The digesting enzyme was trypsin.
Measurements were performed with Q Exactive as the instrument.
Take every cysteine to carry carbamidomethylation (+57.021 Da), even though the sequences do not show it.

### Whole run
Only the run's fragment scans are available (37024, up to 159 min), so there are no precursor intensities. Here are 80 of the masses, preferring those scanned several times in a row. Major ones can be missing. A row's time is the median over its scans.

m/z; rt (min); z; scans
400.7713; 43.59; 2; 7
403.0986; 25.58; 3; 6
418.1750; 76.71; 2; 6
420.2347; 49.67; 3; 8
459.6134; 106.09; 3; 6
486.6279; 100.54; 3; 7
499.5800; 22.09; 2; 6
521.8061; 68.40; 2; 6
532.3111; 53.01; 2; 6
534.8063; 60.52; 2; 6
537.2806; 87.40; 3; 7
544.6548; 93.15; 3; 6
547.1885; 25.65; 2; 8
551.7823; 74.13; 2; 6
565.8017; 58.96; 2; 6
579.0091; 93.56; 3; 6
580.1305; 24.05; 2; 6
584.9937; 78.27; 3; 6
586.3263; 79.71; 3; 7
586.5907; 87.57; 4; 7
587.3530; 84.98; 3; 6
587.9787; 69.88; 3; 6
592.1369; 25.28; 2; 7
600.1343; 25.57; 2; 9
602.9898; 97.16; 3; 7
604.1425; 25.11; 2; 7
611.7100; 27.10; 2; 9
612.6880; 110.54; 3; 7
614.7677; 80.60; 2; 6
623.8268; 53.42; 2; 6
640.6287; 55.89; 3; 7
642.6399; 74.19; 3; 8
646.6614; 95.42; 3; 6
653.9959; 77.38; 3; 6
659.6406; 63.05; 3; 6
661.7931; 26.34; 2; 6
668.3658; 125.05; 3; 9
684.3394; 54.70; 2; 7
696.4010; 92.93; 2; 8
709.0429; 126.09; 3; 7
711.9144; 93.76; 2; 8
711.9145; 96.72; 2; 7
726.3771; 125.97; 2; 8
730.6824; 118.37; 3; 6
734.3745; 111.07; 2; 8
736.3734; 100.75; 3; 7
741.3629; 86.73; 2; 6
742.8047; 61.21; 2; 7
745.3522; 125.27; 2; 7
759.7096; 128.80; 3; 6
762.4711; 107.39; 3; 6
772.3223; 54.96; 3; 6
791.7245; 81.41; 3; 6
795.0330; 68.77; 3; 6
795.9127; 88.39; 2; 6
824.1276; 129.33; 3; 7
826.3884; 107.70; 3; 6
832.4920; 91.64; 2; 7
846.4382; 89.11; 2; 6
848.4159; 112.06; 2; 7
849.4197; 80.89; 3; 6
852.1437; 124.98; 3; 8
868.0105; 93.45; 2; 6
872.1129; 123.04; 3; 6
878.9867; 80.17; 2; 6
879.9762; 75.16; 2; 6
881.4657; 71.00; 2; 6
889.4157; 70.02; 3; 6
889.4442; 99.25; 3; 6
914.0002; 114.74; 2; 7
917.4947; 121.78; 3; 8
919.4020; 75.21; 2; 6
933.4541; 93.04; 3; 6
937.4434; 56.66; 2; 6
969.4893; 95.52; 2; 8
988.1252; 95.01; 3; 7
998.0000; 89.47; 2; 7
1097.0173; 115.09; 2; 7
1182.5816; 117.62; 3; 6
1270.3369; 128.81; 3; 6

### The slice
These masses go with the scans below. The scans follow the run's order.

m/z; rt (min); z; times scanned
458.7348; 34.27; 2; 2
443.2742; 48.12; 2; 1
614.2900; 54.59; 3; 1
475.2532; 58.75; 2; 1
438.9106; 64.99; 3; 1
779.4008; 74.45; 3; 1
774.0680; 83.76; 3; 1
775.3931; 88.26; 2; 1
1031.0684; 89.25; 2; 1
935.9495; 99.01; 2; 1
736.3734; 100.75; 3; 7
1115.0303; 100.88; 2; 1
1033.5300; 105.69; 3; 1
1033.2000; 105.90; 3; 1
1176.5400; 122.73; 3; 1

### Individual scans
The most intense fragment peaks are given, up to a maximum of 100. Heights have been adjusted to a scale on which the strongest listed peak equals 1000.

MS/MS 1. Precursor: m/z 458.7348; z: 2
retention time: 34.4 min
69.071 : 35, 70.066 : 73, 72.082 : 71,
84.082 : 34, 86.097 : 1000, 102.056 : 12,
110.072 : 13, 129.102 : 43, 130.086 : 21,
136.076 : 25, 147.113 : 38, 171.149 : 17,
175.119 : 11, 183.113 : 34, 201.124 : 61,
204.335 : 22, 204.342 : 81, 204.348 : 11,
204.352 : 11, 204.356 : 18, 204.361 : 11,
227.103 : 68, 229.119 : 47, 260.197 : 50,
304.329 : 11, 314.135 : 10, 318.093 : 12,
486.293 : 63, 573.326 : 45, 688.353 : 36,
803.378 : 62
Possible peptides: {"IDDSPEIK": "99%"}
Annotation:
imm. P 70.066
imm. K-NH3 84.082
imm. L/I 86.097
imm. E 102.056
y1-H2O+ 129.102
y1-NH3+ 130.086
y1+ 147.113
a2+ 201.124
int PE 227.103
b2+ 229.119
y2+ 260.197
int SPE 314.135
int DDS 318.093
y4+ 486.293
y5+ 573.326
y6+ 688.353
y7+ 803.378

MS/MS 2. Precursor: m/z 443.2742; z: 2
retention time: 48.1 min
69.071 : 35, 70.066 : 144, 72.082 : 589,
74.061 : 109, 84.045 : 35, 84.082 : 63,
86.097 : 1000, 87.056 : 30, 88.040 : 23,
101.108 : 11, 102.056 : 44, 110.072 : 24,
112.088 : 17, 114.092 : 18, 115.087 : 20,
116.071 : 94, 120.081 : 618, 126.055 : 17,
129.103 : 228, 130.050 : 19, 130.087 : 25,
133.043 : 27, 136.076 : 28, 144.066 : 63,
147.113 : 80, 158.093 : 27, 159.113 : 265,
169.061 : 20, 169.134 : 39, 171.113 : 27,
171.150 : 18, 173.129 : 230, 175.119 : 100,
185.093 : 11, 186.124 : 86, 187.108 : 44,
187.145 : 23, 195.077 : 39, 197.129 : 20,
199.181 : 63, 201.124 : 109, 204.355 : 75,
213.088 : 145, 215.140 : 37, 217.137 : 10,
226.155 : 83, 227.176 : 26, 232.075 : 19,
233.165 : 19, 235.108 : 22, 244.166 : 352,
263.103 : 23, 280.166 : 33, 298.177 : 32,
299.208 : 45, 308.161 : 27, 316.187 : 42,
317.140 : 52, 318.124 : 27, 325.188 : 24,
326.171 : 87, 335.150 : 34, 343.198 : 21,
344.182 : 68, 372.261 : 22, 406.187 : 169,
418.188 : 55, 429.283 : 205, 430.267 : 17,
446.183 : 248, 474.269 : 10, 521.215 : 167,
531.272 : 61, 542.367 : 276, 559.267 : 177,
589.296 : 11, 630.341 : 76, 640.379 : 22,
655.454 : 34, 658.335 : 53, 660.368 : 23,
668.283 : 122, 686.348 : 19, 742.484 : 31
Possible peptides: {"(ac)-TSLLGKPK": "99%"}
Annotation:
imm. P 70.066
imm. T 74.061
imm. K-NH3 84.082
imm. L/I 86.097
imm. K 101.108
a1+ 116.071
y1-H2O+ 129.103
y1-NH3+ 130.087
b1+ 144.066
y1+ 147.113
b2-H2O+ 213.088
y2-H2O+ 226.155
y2+ 244.166
int LGK 299.208
a3+ 316.187
b3-H2O+ 326.171
b3+ 344.182
y3+ 372.261
y4+ 429.283
y5+ 542.367
y6+ 655.454
y7+ 742.484

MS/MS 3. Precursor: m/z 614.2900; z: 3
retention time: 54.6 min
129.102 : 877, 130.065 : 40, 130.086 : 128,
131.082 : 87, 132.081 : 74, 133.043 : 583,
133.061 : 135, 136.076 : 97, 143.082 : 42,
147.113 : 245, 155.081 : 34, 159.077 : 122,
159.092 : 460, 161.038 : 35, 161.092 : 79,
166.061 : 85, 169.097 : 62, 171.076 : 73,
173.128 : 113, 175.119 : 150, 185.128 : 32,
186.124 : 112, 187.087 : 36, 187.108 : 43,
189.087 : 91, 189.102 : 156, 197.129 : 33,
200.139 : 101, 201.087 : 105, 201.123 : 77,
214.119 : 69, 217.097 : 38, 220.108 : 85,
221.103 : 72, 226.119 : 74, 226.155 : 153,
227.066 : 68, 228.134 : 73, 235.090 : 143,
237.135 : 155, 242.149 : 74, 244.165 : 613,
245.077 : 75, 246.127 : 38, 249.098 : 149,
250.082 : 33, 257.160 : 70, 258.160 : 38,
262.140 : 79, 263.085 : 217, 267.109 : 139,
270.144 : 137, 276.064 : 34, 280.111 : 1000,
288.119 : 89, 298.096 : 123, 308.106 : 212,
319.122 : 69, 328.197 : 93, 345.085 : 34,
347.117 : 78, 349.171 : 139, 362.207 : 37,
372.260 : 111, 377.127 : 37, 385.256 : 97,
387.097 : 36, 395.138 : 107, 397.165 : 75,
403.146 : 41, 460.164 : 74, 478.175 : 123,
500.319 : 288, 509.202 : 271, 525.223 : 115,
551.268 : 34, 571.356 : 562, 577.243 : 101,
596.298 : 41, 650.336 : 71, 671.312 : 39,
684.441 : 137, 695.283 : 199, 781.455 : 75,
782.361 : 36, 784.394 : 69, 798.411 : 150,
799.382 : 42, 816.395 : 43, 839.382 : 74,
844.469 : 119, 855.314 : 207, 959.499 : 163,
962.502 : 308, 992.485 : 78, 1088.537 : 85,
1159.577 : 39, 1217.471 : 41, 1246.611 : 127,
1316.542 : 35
Possible peptides: {"CFSTVSAEDCLAGAKPK": "99%"}
Annotation:
y1-H2O+ 129.102
y1-NH3+ 130.086
a1+ 133.043
y1+ 147.113
y2-H2O+ 226.155
y5-NH3++ 242.149
y2+ 244.165
int GAK 257.160
a2+ 280.111
int SAE 288.119
b2+ 308.106
int AGAK 328.197
y3+ 372.260
b3-H2O+ 377.127
b3+ 395.138
int SAED 403.146
b4-H2O+ 478.175
y5+ 500.319
y6+ 571.356
b5-H2O+ 577.243
y7+ 684.441
y8+ 844.469
y9+ 959.499
y10+ 1088.537
y11+ 1159.577
y12+ 1246.611
Probably mixed in: VQCHVASGFCWCSDK (3+), giving b2+ 228.134, y2+ 262.140, y3+ 349.171, y4+ 509.202, b4+ 525.223, y5+ 695.283, b7+ 782.361, b8+ 839.382, y6+ 855.314, y10+ 1217.471, y11+ 1316.542

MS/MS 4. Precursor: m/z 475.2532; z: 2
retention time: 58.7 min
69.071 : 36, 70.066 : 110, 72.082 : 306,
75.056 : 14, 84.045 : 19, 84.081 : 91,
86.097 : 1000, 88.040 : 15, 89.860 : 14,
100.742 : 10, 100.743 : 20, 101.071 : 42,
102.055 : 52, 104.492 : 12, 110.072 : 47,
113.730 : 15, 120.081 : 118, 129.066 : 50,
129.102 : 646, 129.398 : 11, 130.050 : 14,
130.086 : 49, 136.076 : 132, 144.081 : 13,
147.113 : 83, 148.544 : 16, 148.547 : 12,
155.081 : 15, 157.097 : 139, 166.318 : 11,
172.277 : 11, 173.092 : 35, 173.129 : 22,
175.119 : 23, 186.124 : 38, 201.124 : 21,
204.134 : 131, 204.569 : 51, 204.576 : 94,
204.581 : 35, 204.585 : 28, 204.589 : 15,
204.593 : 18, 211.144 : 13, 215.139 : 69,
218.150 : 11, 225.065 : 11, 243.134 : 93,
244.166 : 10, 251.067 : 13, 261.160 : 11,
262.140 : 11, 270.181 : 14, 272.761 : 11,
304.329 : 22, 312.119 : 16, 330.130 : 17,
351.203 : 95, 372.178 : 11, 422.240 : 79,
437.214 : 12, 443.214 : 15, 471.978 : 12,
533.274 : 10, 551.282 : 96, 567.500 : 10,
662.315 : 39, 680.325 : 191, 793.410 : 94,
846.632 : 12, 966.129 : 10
Possible peptides: {"GVIEEAFGK": "99%"}
Annotation:
imm. V 72.082
imm. E-H2O 84.045
imm. K-NH3 84.081
imm. L/I 86.097
imm. E 102.055
imm. F 120.081
a2+ 129.102
y1-NH3+ 130.086
y1+ 147.113
b2+ 157.097
y2-H2O+ 186.124
y2+ 204.134
int IE-CO 215.139
int IE 243.134
b3+ 270.181
int EEA-H2O 312.119
int EEA 330.130
y3+ 351.203
int IEE 372.178
y4+ 422.240
int IEEA 443.214
y5-H2O+ 533.274
y5+ 551.282
y6-H2O+ 662.315
y6+ 680.325
y7+ 793.410

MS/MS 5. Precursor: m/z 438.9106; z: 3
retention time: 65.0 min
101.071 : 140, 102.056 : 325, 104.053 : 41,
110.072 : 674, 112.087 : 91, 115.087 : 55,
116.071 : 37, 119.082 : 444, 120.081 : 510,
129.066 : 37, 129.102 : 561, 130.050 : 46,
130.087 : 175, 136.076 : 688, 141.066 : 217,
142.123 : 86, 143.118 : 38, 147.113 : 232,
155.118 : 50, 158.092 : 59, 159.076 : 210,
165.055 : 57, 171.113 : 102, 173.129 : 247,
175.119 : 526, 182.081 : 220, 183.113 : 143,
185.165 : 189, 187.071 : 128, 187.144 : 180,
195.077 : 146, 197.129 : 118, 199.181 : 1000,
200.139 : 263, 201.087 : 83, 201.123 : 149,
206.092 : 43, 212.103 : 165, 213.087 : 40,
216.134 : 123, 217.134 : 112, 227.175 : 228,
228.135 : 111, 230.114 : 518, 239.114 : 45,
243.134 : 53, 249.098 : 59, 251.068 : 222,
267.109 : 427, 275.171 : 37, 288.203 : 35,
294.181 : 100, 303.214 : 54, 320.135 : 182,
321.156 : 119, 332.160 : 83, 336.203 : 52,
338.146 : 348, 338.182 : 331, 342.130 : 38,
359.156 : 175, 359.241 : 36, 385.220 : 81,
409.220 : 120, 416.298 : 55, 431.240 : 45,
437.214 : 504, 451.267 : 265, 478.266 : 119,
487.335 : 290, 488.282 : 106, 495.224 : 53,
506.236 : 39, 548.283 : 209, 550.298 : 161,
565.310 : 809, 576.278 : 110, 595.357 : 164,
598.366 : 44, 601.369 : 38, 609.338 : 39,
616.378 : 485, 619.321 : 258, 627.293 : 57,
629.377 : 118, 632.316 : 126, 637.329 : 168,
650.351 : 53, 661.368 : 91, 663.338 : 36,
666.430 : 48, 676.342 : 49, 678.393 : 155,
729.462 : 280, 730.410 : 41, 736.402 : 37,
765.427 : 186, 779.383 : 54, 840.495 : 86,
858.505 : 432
Possible peptides: {"HEAVLSLNLYR": "99%"}
Annotation:
imm. E 102.056
imm. H 110.072
imm. R-NH3 112.087
imm. Y 136.076
y1-NH3+ 158.092
y1+ 175.119
a2+ 239.114
b2-H2O+ 249.098
b2+ 267.109
b3-H2O+ 320.135
y2-NH3+ 321.156
b3+ 338.146
y2+ 338.182
a4+ 409.220
b4+ 437.214
y3+ 451.267
y4-NH3+ 548.283
b5+ 550.298
y4+ 565.310
a6+ 609.338
b6-H2O+ 619.321
b6+ 637.329
y5-NH3+ 661.368
y5+ 678.393
y6+ 765.427

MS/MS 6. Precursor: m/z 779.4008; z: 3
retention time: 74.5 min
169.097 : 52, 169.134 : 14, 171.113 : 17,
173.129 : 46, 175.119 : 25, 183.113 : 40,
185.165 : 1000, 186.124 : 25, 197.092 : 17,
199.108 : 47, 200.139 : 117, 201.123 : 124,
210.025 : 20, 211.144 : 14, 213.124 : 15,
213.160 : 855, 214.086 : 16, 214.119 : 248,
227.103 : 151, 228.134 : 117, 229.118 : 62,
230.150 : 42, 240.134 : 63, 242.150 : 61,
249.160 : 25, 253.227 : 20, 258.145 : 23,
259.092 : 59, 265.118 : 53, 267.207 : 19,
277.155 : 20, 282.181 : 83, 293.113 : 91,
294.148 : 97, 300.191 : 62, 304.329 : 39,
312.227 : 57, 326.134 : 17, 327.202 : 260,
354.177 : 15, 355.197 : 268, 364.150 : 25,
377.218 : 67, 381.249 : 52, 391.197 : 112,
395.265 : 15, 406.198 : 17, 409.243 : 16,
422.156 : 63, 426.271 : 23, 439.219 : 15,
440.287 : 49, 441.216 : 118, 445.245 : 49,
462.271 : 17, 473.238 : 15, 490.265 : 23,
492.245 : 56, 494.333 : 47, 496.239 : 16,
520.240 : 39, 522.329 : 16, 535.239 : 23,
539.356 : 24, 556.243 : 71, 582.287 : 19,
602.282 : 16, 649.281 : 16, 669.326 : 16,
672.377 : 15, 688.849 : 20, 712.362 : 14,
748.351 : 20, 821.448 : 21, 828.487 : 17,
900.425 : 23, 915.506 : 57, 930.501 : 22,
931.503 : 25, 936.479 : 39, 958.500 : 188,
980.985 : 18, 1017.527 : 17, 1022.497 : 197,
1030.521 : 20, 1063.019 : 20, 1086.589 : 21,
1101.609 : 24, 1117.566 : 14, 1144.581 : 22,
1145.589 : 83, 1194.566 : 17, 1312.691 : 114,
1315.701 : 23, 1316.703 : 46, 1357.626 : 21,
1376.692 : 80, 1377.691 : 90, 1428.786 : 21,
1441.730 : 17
Possible peptides: {"VLVNLYEEPEKPANALDFM(ox)K": "99%"}
Annotation:
a2+ 185.165
b2+ 213.160
y2-CH4SO+ 230.150
y2+ 294.148
b3+ 312.227
int LVN 327.202
int PANA 354.177
int PEK 355.197
y3-CH4SO+ 377.218
int NLY 391.197
int LYE 406.198
b4-NH3+ 409.243
int YEE 422.156
b4+ 426.271
int LVNL 440.287
y3+ 441.216
int VNLY 490.265
y4-CH4SO+ 492.245
int NLYE 520.240
b5-NH3+ 522.329
int LYEE 535.239
b5+ 539.356
y4+ 556.243
int PANALD 582.287
y5+ 669.326
y12++ 688.849
y9-CH4SO+ 958.500
y9+ 1022.497
y10-CH4SO+ 1086.589
y12-CH4SO+ 1312.691
y12+ 1376.692
y12+ 13C 1377.691
y13-CH4SO+ 1441.730

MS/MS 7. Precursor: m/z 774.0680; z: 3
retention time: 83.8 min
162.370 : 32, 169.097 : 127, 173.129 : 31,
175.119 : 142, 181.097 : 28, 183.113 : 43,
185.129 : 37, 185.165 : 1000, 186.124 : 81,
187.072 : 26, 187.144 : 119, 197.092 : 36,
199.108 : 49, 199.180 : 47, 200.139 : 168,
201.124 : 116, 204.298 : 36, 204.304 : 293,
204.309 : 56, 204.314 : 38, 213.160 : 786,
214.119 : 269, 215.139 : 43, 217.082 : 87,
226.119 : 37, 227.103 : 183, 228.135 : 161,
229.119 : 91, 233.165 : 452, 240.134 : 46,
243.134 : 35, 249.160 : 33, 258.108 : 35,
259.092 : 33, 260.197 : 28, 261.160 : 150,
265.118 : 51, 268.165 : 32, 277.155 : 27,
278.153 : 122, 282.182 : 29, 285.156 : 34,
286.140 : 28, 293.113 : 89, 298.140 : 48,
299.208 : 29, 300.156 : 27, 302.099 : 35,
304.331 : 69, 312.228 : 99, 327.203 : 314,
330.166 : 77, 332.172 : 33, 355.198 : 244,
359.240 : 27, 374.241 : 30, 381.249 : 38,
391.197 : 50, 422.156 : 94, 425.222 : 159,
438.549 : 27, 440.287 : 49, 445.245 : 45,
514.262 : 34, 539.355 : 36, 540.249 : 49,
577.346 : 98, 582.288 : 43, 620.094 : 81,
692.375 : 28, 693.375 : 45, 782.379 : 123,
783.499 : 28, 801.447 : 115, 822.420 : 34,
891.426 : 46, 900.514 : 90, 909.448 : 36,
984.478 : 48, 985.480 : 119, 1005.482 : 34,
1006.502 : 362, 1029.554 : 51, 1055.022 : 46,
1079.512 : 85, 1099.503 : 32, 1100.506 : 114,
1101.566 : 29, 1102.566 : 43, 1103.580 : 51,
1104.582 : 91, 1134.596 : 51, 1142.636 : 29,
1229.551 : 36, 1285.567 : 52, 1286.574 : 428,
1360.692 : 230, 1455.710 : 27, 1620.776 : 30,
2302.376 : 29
Against scan 6, the neutral mass is about 16.00 Da lighter. Shared peaks include scan 6's b2+, b3+ and b5+. Moved by the same mass: scan 6's y2+ to 278.153, y3+ to 425.222, y4+ to 540.249, y9+ to 1006.502, y12+ to 1360.692.
Possible peptides: {"VLVNLYEEPEKPANALDFMK": "99%"}
Annotation:
a2+ 185.165
b2+ 213.160
y2+ 278.153
int ALD 300.156
b3+ 312.228
int LVN 327.203
int PEK 355.198
int NLY 391.197
int YEE 422.156
y3+ 425.222
int LVNL 440.287
b5+ 539.355
y4+ 540.249
int PANALD 582.288
y15++ 891.426
y8+ 909.448
y9+ 1006.502
y10+ 1134.596
y12+ 1360.692

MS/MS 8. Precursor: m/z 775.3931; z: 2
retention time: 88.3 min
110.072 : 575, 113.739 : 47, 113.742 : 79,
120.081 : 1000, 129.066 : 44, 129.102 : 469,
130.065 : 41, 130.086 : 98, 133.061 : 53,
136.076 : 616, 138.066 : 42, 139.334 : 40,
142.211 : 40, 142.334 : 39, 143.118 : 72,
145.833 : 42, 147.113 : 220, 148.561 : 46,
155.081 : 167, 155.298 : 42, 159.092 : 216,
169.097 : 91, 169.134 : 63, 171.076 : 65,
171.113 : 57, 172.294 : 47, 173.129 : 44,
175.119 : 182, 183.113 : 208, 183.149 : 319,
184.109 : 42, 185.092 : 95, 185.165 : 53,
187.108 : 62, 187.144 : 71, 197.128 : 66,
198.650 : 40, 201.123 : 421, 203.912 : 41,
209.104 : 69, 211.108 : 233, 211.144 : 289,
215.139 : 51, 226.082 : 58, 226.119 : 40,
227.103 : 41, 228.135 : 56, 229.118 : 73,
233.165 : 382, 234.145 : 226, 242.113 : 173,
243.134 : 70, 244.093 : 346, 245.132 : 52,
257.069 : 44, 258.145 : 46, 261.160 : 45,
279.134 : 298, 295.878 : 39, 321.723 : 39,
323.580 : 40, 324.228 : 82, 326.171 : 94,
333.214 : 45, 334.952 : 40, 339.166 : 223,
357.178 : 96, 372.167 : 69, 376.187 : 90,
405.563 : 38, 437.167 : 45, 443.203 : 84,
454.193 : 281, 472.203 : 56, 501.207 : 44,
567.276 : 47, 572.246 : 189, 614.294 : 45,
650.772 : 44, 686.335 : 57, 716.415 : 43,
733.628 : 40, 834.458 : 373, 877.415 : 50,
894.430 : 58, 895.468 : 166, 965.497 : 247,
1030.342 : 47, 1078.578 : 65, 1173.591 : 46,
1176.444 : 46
Possible peptides: {"EVQDLMSTLEAVSK": "99%"}
Annotation:
y1-H2O+ 129.102
y1-NH3+ 130.086
y1+ 147.113
a2+ 201.123
b2-H2O+ 211.108
b2+ 229.118
y2+ 234.145
int AVS 258.145
y3+ 333.214
b3-H2O+ 339.166
b3+ 357.178
b4-H2O+ 454.193
b4+ 472.203
b5-H2O+ 567.276
y8+ 834.458
y9+ 965.497
y10+ 1078.578

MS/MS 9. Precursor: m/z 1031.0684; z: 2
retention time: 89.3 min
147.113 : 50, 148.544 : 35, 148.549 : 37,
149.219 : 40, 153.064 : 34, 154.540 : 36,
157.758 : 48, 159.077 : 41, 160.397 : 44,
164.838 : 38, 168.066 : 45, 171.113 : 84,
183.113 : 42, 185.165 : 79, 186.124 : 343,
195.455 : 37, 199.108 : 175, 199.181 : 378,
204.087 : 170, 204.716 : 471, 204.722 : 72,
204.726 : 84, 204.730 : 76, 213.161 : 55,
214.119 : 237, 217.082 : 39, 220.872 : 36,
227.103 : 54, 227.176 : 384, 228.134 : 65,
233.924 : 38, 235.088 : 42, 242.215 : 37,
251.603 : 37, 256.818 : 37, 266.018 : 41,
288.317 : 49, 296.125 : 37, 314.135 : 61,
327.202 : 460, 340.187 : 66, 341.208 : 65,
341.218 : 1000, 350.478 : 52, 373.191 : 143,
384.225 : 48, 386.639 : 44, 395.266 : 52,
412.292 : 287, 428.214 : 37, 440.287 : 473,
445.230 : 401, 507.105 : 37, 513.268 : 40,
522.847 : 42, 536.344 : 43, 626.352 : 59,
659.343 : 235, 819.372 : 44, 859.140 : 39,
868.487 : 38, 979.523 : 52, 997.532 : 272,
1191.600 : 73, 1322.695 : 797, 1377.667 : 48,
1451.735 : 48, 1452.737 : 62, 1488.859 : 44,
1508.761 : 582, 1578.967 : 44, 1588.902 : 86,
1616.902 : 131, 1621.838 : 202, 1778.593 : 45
Possible peptides: {"IINVIGEPIDERGPIPTDL": "99%"}
Annotation:
int IG 171.113
int VI-CO 185.165
int NV-CO 186.124
int PT 199.108
a2+ 199.181
int VI 213.161
int NV 214.119
int TD 217.082
int EP 227.103
b2+ 227.176
int IN 228.134
int PTD-H2O 296.125
int PTD 314.135
int INV 327.202
int EPI 340.187
b3+ 341.218
int NVIG 384.225
a4+ 412.292
b4+ 440.287
y4+ 445.230
b5-NH3+ 536.344
y8+ 868.487
y9-H2O+ 979.523
y9+ 997.532
y12+ 1322.695
y13+ 1451.735
y13+ 13C 1452.737
y14+ 1508.761
a15+ 1588.902
b15+ 1616.902
y15+ 1621.838

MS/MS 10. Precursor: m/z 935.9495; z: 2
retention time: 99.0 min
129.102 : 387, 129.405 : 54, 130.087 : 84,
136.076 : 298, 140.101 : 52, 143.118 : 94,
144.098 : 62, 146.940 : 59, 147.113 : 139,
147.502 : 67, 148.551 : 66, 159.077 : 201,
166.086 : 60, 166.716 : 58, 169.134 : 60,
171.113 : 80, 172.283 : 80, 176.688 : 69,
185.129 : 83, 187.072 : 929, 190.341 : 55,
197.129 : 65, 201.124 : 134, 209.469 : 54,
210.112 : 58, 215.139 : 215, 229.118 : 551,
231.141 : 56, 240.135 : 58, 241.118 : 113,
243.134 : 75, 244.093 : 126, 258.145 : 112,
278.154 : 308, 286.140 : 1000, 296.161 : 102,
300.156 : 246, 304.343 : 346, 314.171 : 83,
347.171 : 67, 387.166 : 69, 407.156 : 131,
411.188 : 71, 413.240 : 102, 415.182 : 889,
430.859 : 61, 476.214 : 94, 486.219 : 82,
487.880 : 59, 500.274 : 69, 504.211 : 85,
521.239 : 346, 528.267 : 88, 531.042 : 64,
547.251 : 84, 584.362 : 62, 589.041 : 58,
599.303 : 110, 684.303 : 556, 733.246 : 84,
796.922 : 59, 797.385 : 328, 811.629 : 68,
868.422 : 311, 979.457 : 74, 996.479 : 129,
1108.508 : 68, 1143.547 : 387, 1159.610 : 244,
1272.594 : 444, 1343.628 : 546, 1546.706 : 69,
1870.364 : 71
Possible peptides: {"DAVEIAEFQAIYNEMK": "99%"}
Annotation:
y1-H2O+ 129.102
y1-NH3+ 130.087
imm. Y 136.076
int AV-CO 143.118
y1+ 147.113
a2+ 159.077
int AV 171.113
int IA 185.129
b2+ 187.072
int VE-CO 201.124
int EI-CO 215.139
int VE 229.118
int EI 243.134
int NE 244.093
a3+ 258.145
y2+ 278.154
b3+ 286.140
int EIA-H2O 296.161
int AVE 300.156
int EIA 314.171
int FQA 347.171
int YNE 407.156
int AVEI 413.240
b4+ 415.182
int AEFQ 476.214
a5+ 500.274
y4-NH3+ 504.211
y4+ 521.239
b5+ 528.267
b6+ 599.303
y5+ 684.303
y6+ 797.385
y7+ 868.422
y8-NH3+ 979.457
y8+ 996.479
y9+ 1143.547
y10+ 1272.594
y11+ 1343.628

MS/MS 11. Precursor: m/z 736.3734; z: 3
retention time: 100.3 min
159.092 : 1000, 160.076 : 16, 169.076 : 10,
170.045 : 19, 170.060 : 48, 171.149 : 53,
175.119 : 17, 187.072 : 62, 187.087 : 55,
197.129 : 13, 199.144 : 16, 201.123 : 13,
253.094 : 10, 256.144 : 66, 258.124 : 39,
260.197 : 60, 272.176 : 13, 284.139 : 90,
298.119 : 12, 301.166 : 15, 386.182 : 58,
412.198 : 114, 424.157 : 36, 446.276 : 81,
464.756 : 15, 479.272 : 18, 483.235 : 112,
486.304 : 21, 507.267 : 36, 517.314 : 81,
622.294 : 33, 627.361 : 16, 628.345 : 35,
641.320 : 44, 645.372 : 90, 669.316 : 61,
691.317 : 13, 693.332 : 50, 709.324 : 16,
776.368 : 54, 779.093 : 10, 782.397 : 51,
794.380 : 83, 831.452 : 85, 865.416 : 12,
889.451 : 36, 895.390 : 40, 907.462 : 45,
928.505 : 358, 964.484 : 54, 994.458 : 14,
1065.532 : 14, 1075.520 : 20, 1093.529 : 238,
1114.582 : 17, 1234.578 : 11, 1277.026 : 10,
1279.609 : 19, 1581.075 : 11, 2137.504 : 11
Possible peptides: {"VVNGHDATLGEWPWQAWLK": "99%"}
Annotation:
imm. W 159.092
a2+ 171.149
int DA 187.072
b2+ 199.144
int HD 253.094
int WP-CO 256.144
int AW 258.124
y2+ 260.197
int WP 284.139
int WQA 386.182
int PWQ 412.198
int NGHD 424.157
y3+ 446.276
y7++ 464.756
a5+ 479.272
int PWQA 483.235
b5+ 507.267
y4+ 517.314
b6+ 622.294
y5-NH3+ 628.345
y5+ 645.372
int PWQAW 669.316
b7+ 693.332
b8-H2O+ 776.368
int PWQAWL 782.397
b8+ 794.380
y6+ 831.452
b9-H2O+ 889.451
b9+ 907.462
y7+ 928.505
b10+ 964.484
a11+ 1065.532
b11-H2O+ 1075.520
b11+ 1093.529
y8+ 1114.582
b12+ 1279.609

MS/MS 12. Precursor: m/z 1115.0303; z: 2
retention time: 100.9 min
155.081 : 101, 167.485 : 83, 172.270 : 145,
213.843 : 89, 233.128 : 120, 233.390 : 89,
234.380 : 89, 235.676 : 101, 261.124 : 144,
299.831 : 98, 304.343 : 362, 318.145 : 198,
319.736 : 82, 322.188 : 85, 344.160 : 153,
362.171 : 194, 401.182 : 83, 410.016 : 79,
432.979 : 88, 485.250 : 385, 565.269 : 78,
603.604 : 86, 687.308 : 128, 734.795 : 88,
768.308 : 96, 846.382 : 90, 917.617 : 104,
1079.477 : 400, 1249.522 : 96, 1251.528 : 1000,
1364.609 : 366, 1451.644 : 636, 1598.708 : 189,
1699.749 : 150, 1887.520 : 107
Possible peptides: {"VLGPYTFSIGDTSGFSDYFR": "90%"}
Annotation:
int GP 155.081
int PY-CO 233.128
int PY 261.124
int GPY 318.145
y2+ 322.188
int PYT-H2O 344.160
int PYT 362.171
y3+ 485.250
y5+ 687.308
y9+ 1079.477
y11+ 1251.528
y12+ 1364.609
y13+ 1451.644
y14+ 1598.708
y15+ 1699.749

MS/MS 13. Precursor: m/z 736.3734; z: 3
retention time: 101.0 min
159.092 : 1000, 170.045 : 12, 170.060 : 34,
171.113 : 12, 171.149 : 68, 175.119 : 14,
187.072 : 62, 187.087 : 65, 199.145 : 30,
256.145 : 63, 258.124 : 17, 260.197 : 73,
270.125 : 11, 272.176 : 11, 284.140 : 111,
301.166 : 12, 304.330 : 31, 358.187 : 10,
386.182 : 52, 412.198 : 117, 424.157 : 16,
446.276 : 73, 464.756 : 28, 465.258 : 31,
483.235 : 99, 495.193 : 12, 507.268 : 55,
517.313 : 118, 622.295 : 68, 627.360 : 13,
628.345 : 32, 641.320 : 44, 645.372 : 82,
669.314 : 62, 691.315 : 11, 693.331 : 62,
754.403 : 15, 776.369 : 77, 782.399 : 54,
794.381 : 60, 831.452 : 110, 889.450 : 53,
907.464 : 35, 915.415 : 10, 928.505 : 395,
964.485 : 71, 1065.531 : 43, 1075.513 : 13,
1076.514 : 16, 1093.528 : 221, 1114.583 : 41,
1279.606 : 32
Same precursor as scan 11. Recurring here: that scan's y2+, y3+, y4+, y5+, y6+, y7+, y7++ and y8+.
Possible peptides: {"VVNGHDATLGEWPWQAWLK": "99%"}
Annotation:
imm. W 159.092
int LG 171.113
a2+ 171.149
int DA 187.072
b2+ 199.145
int WP-CO 256.145
int AW 258.124
y2+ 260.197
int WP 284.140
int WQA 386.182
int PWQ 412.198
int NGHD 424.157
y3+ 446.276
y7++ 464.756
y7++ 13C 465.258
int PWQA 483.235
b5+ 507.268
y4+ 517.313
b6+ 622.295
y5-NH3+ 628.345
y5+ 645.372
int PWQAW 669.314
b7+ 693.331
b8-H2O+ 776.369
int PWQAWL 782.399
b8+ 794.381
y6+ 831.452
b9-H2O+ 889.450
b9+ 907.464
y7+ 928.505
b10+ 964.485
a11+ 1065.531
b11-H2O+ 1075.513
b11-H2O+ 13C 1076.514
b11+ 1093.528
y8+ 1114.583
b12+ 1279.606

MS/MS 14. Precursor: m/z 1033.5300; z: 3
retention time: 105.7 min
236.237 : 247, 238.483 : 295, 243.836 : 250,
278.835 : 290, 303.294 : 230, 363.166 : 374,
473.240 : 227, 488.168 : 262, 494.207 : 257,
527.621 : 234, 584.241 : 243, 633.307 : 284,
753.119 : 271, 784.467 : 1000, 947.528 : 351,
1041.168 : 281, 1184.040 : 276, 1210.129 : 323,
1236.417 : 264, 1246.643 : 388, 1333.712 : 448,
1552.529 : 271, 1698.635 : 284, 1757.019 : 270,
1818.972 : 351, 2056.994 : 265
Possible peptides: {"FSQMLAPVFEQASDIVKEEYPSGVVLGR picked at isotope +2": "90%"}
Annotation:
b3+ 363.166
int PVFE 473.240
b4+ 494.207
y8+ 784.467
y9+ 947.528
y22++ 1210.129
y12+ 1333.712
y17+ 1818.972

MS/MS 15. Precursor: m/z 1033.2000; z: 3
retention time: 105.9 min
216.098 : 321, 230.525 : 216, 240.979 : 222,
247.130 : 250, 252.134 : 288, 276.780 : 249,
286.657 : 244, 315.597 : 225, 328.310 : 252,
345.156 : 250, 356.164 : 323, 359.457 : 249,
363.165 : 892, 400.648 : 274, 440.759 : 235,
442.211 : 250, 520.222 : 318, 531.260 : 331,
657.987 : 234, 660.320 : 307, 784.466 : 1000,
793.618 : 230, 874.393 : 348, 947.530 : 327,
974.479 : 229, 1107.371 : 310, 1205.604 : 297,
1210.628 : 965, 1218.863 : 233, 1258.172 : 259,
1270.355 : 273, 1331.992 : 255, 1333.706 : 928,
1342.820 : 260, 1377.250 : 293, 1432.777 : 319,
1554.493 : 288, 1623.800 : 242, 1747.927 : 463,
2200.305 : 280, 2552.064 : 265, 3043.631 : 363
Possible peptides: {"FSQMLAPVFEQASDIVKEEYPSGVVLGR picked at isotope +1": "85%"}
Annotation:
b3-H2O+ 345.156
b3+ 363.165
b6-H2O+ 660.320
y8+ 784.466
y9+ 947.530
y11+ 1205.604
y12+ 1333.706
y13+ 1432.777
y16+ 1747.927

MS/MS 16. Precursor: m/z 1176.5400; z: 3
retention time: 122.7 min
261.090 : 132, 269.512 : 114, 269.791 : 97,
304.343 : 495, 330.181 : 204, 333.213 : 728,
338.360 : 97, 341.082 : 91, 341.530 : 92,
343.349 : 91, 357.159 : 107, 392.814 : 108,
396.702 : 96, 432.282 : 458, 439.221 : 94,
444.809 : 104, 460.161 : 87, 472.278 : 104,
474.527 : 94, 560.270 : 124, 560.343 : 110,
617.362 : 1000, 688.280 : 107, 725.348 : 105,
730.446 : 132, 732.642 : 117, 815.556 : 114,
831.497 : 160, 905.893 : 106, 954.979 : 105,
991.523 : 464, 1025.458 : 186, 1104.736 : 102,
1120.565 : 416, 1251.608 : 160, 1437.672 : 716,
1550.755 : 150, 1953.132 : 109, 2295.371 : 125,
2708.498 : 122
Possible peptides: {"FTVYDVDNATSSLADDDFLGEMECTLGQVVSK picked at isotope +1": "90%"}
Annotation:
int EM 261.090
b3-H2O+ 330.181
y3+ 333.213
y4+ 432.282
y5+ 560.343
y6+ 617.362
b6+ 725.348
y7+ 730.446
y8+ 831.497
y9+ 991.523
b9+ 1025.458
y10+ 1120.565
y11+ 1251.608
y13+ 1437.672
y14+ 1550.755

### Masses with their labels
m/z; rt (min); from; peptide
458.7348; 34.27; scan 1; IDDSPEIK
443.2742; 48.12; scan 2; (ac)-TSLLGKPK
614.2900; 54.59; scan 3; CFSTVSAEDCLAGAKPK
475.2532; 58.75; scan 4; GVIEEAFGK
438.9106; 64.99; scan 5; HEAVLSLNLYR
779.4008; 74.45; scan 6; VLVNLYEEPEKPANALDFM(ox)K
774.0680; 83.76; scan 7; VLVNLYEEPEKPANALDFMK
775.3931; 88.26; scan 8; EVQDLMSTLEAVSK
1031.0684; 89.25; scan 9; IINVIGEPIDERGPIPTDL
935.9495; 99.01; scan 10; DAVEIAEFQAIYNEMK
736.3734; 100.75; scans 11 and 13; VVNGHDATLGEWPWQAWLK
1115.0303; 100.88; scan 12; VLGPYTFSIGDTSGFSDYFR
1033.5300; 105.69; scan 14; FSQMLAPVFEQASDIVKEEYPSGVVLGR picked at isotope +2
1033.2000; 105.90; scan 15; FSQMLAPVFEQASDIVKEEYPSGVVLGR picked at isotope +1
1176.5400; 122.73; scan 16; FTVYDVDNATSSLADDDFLGEMECTLGQVVSK picked at isotope +1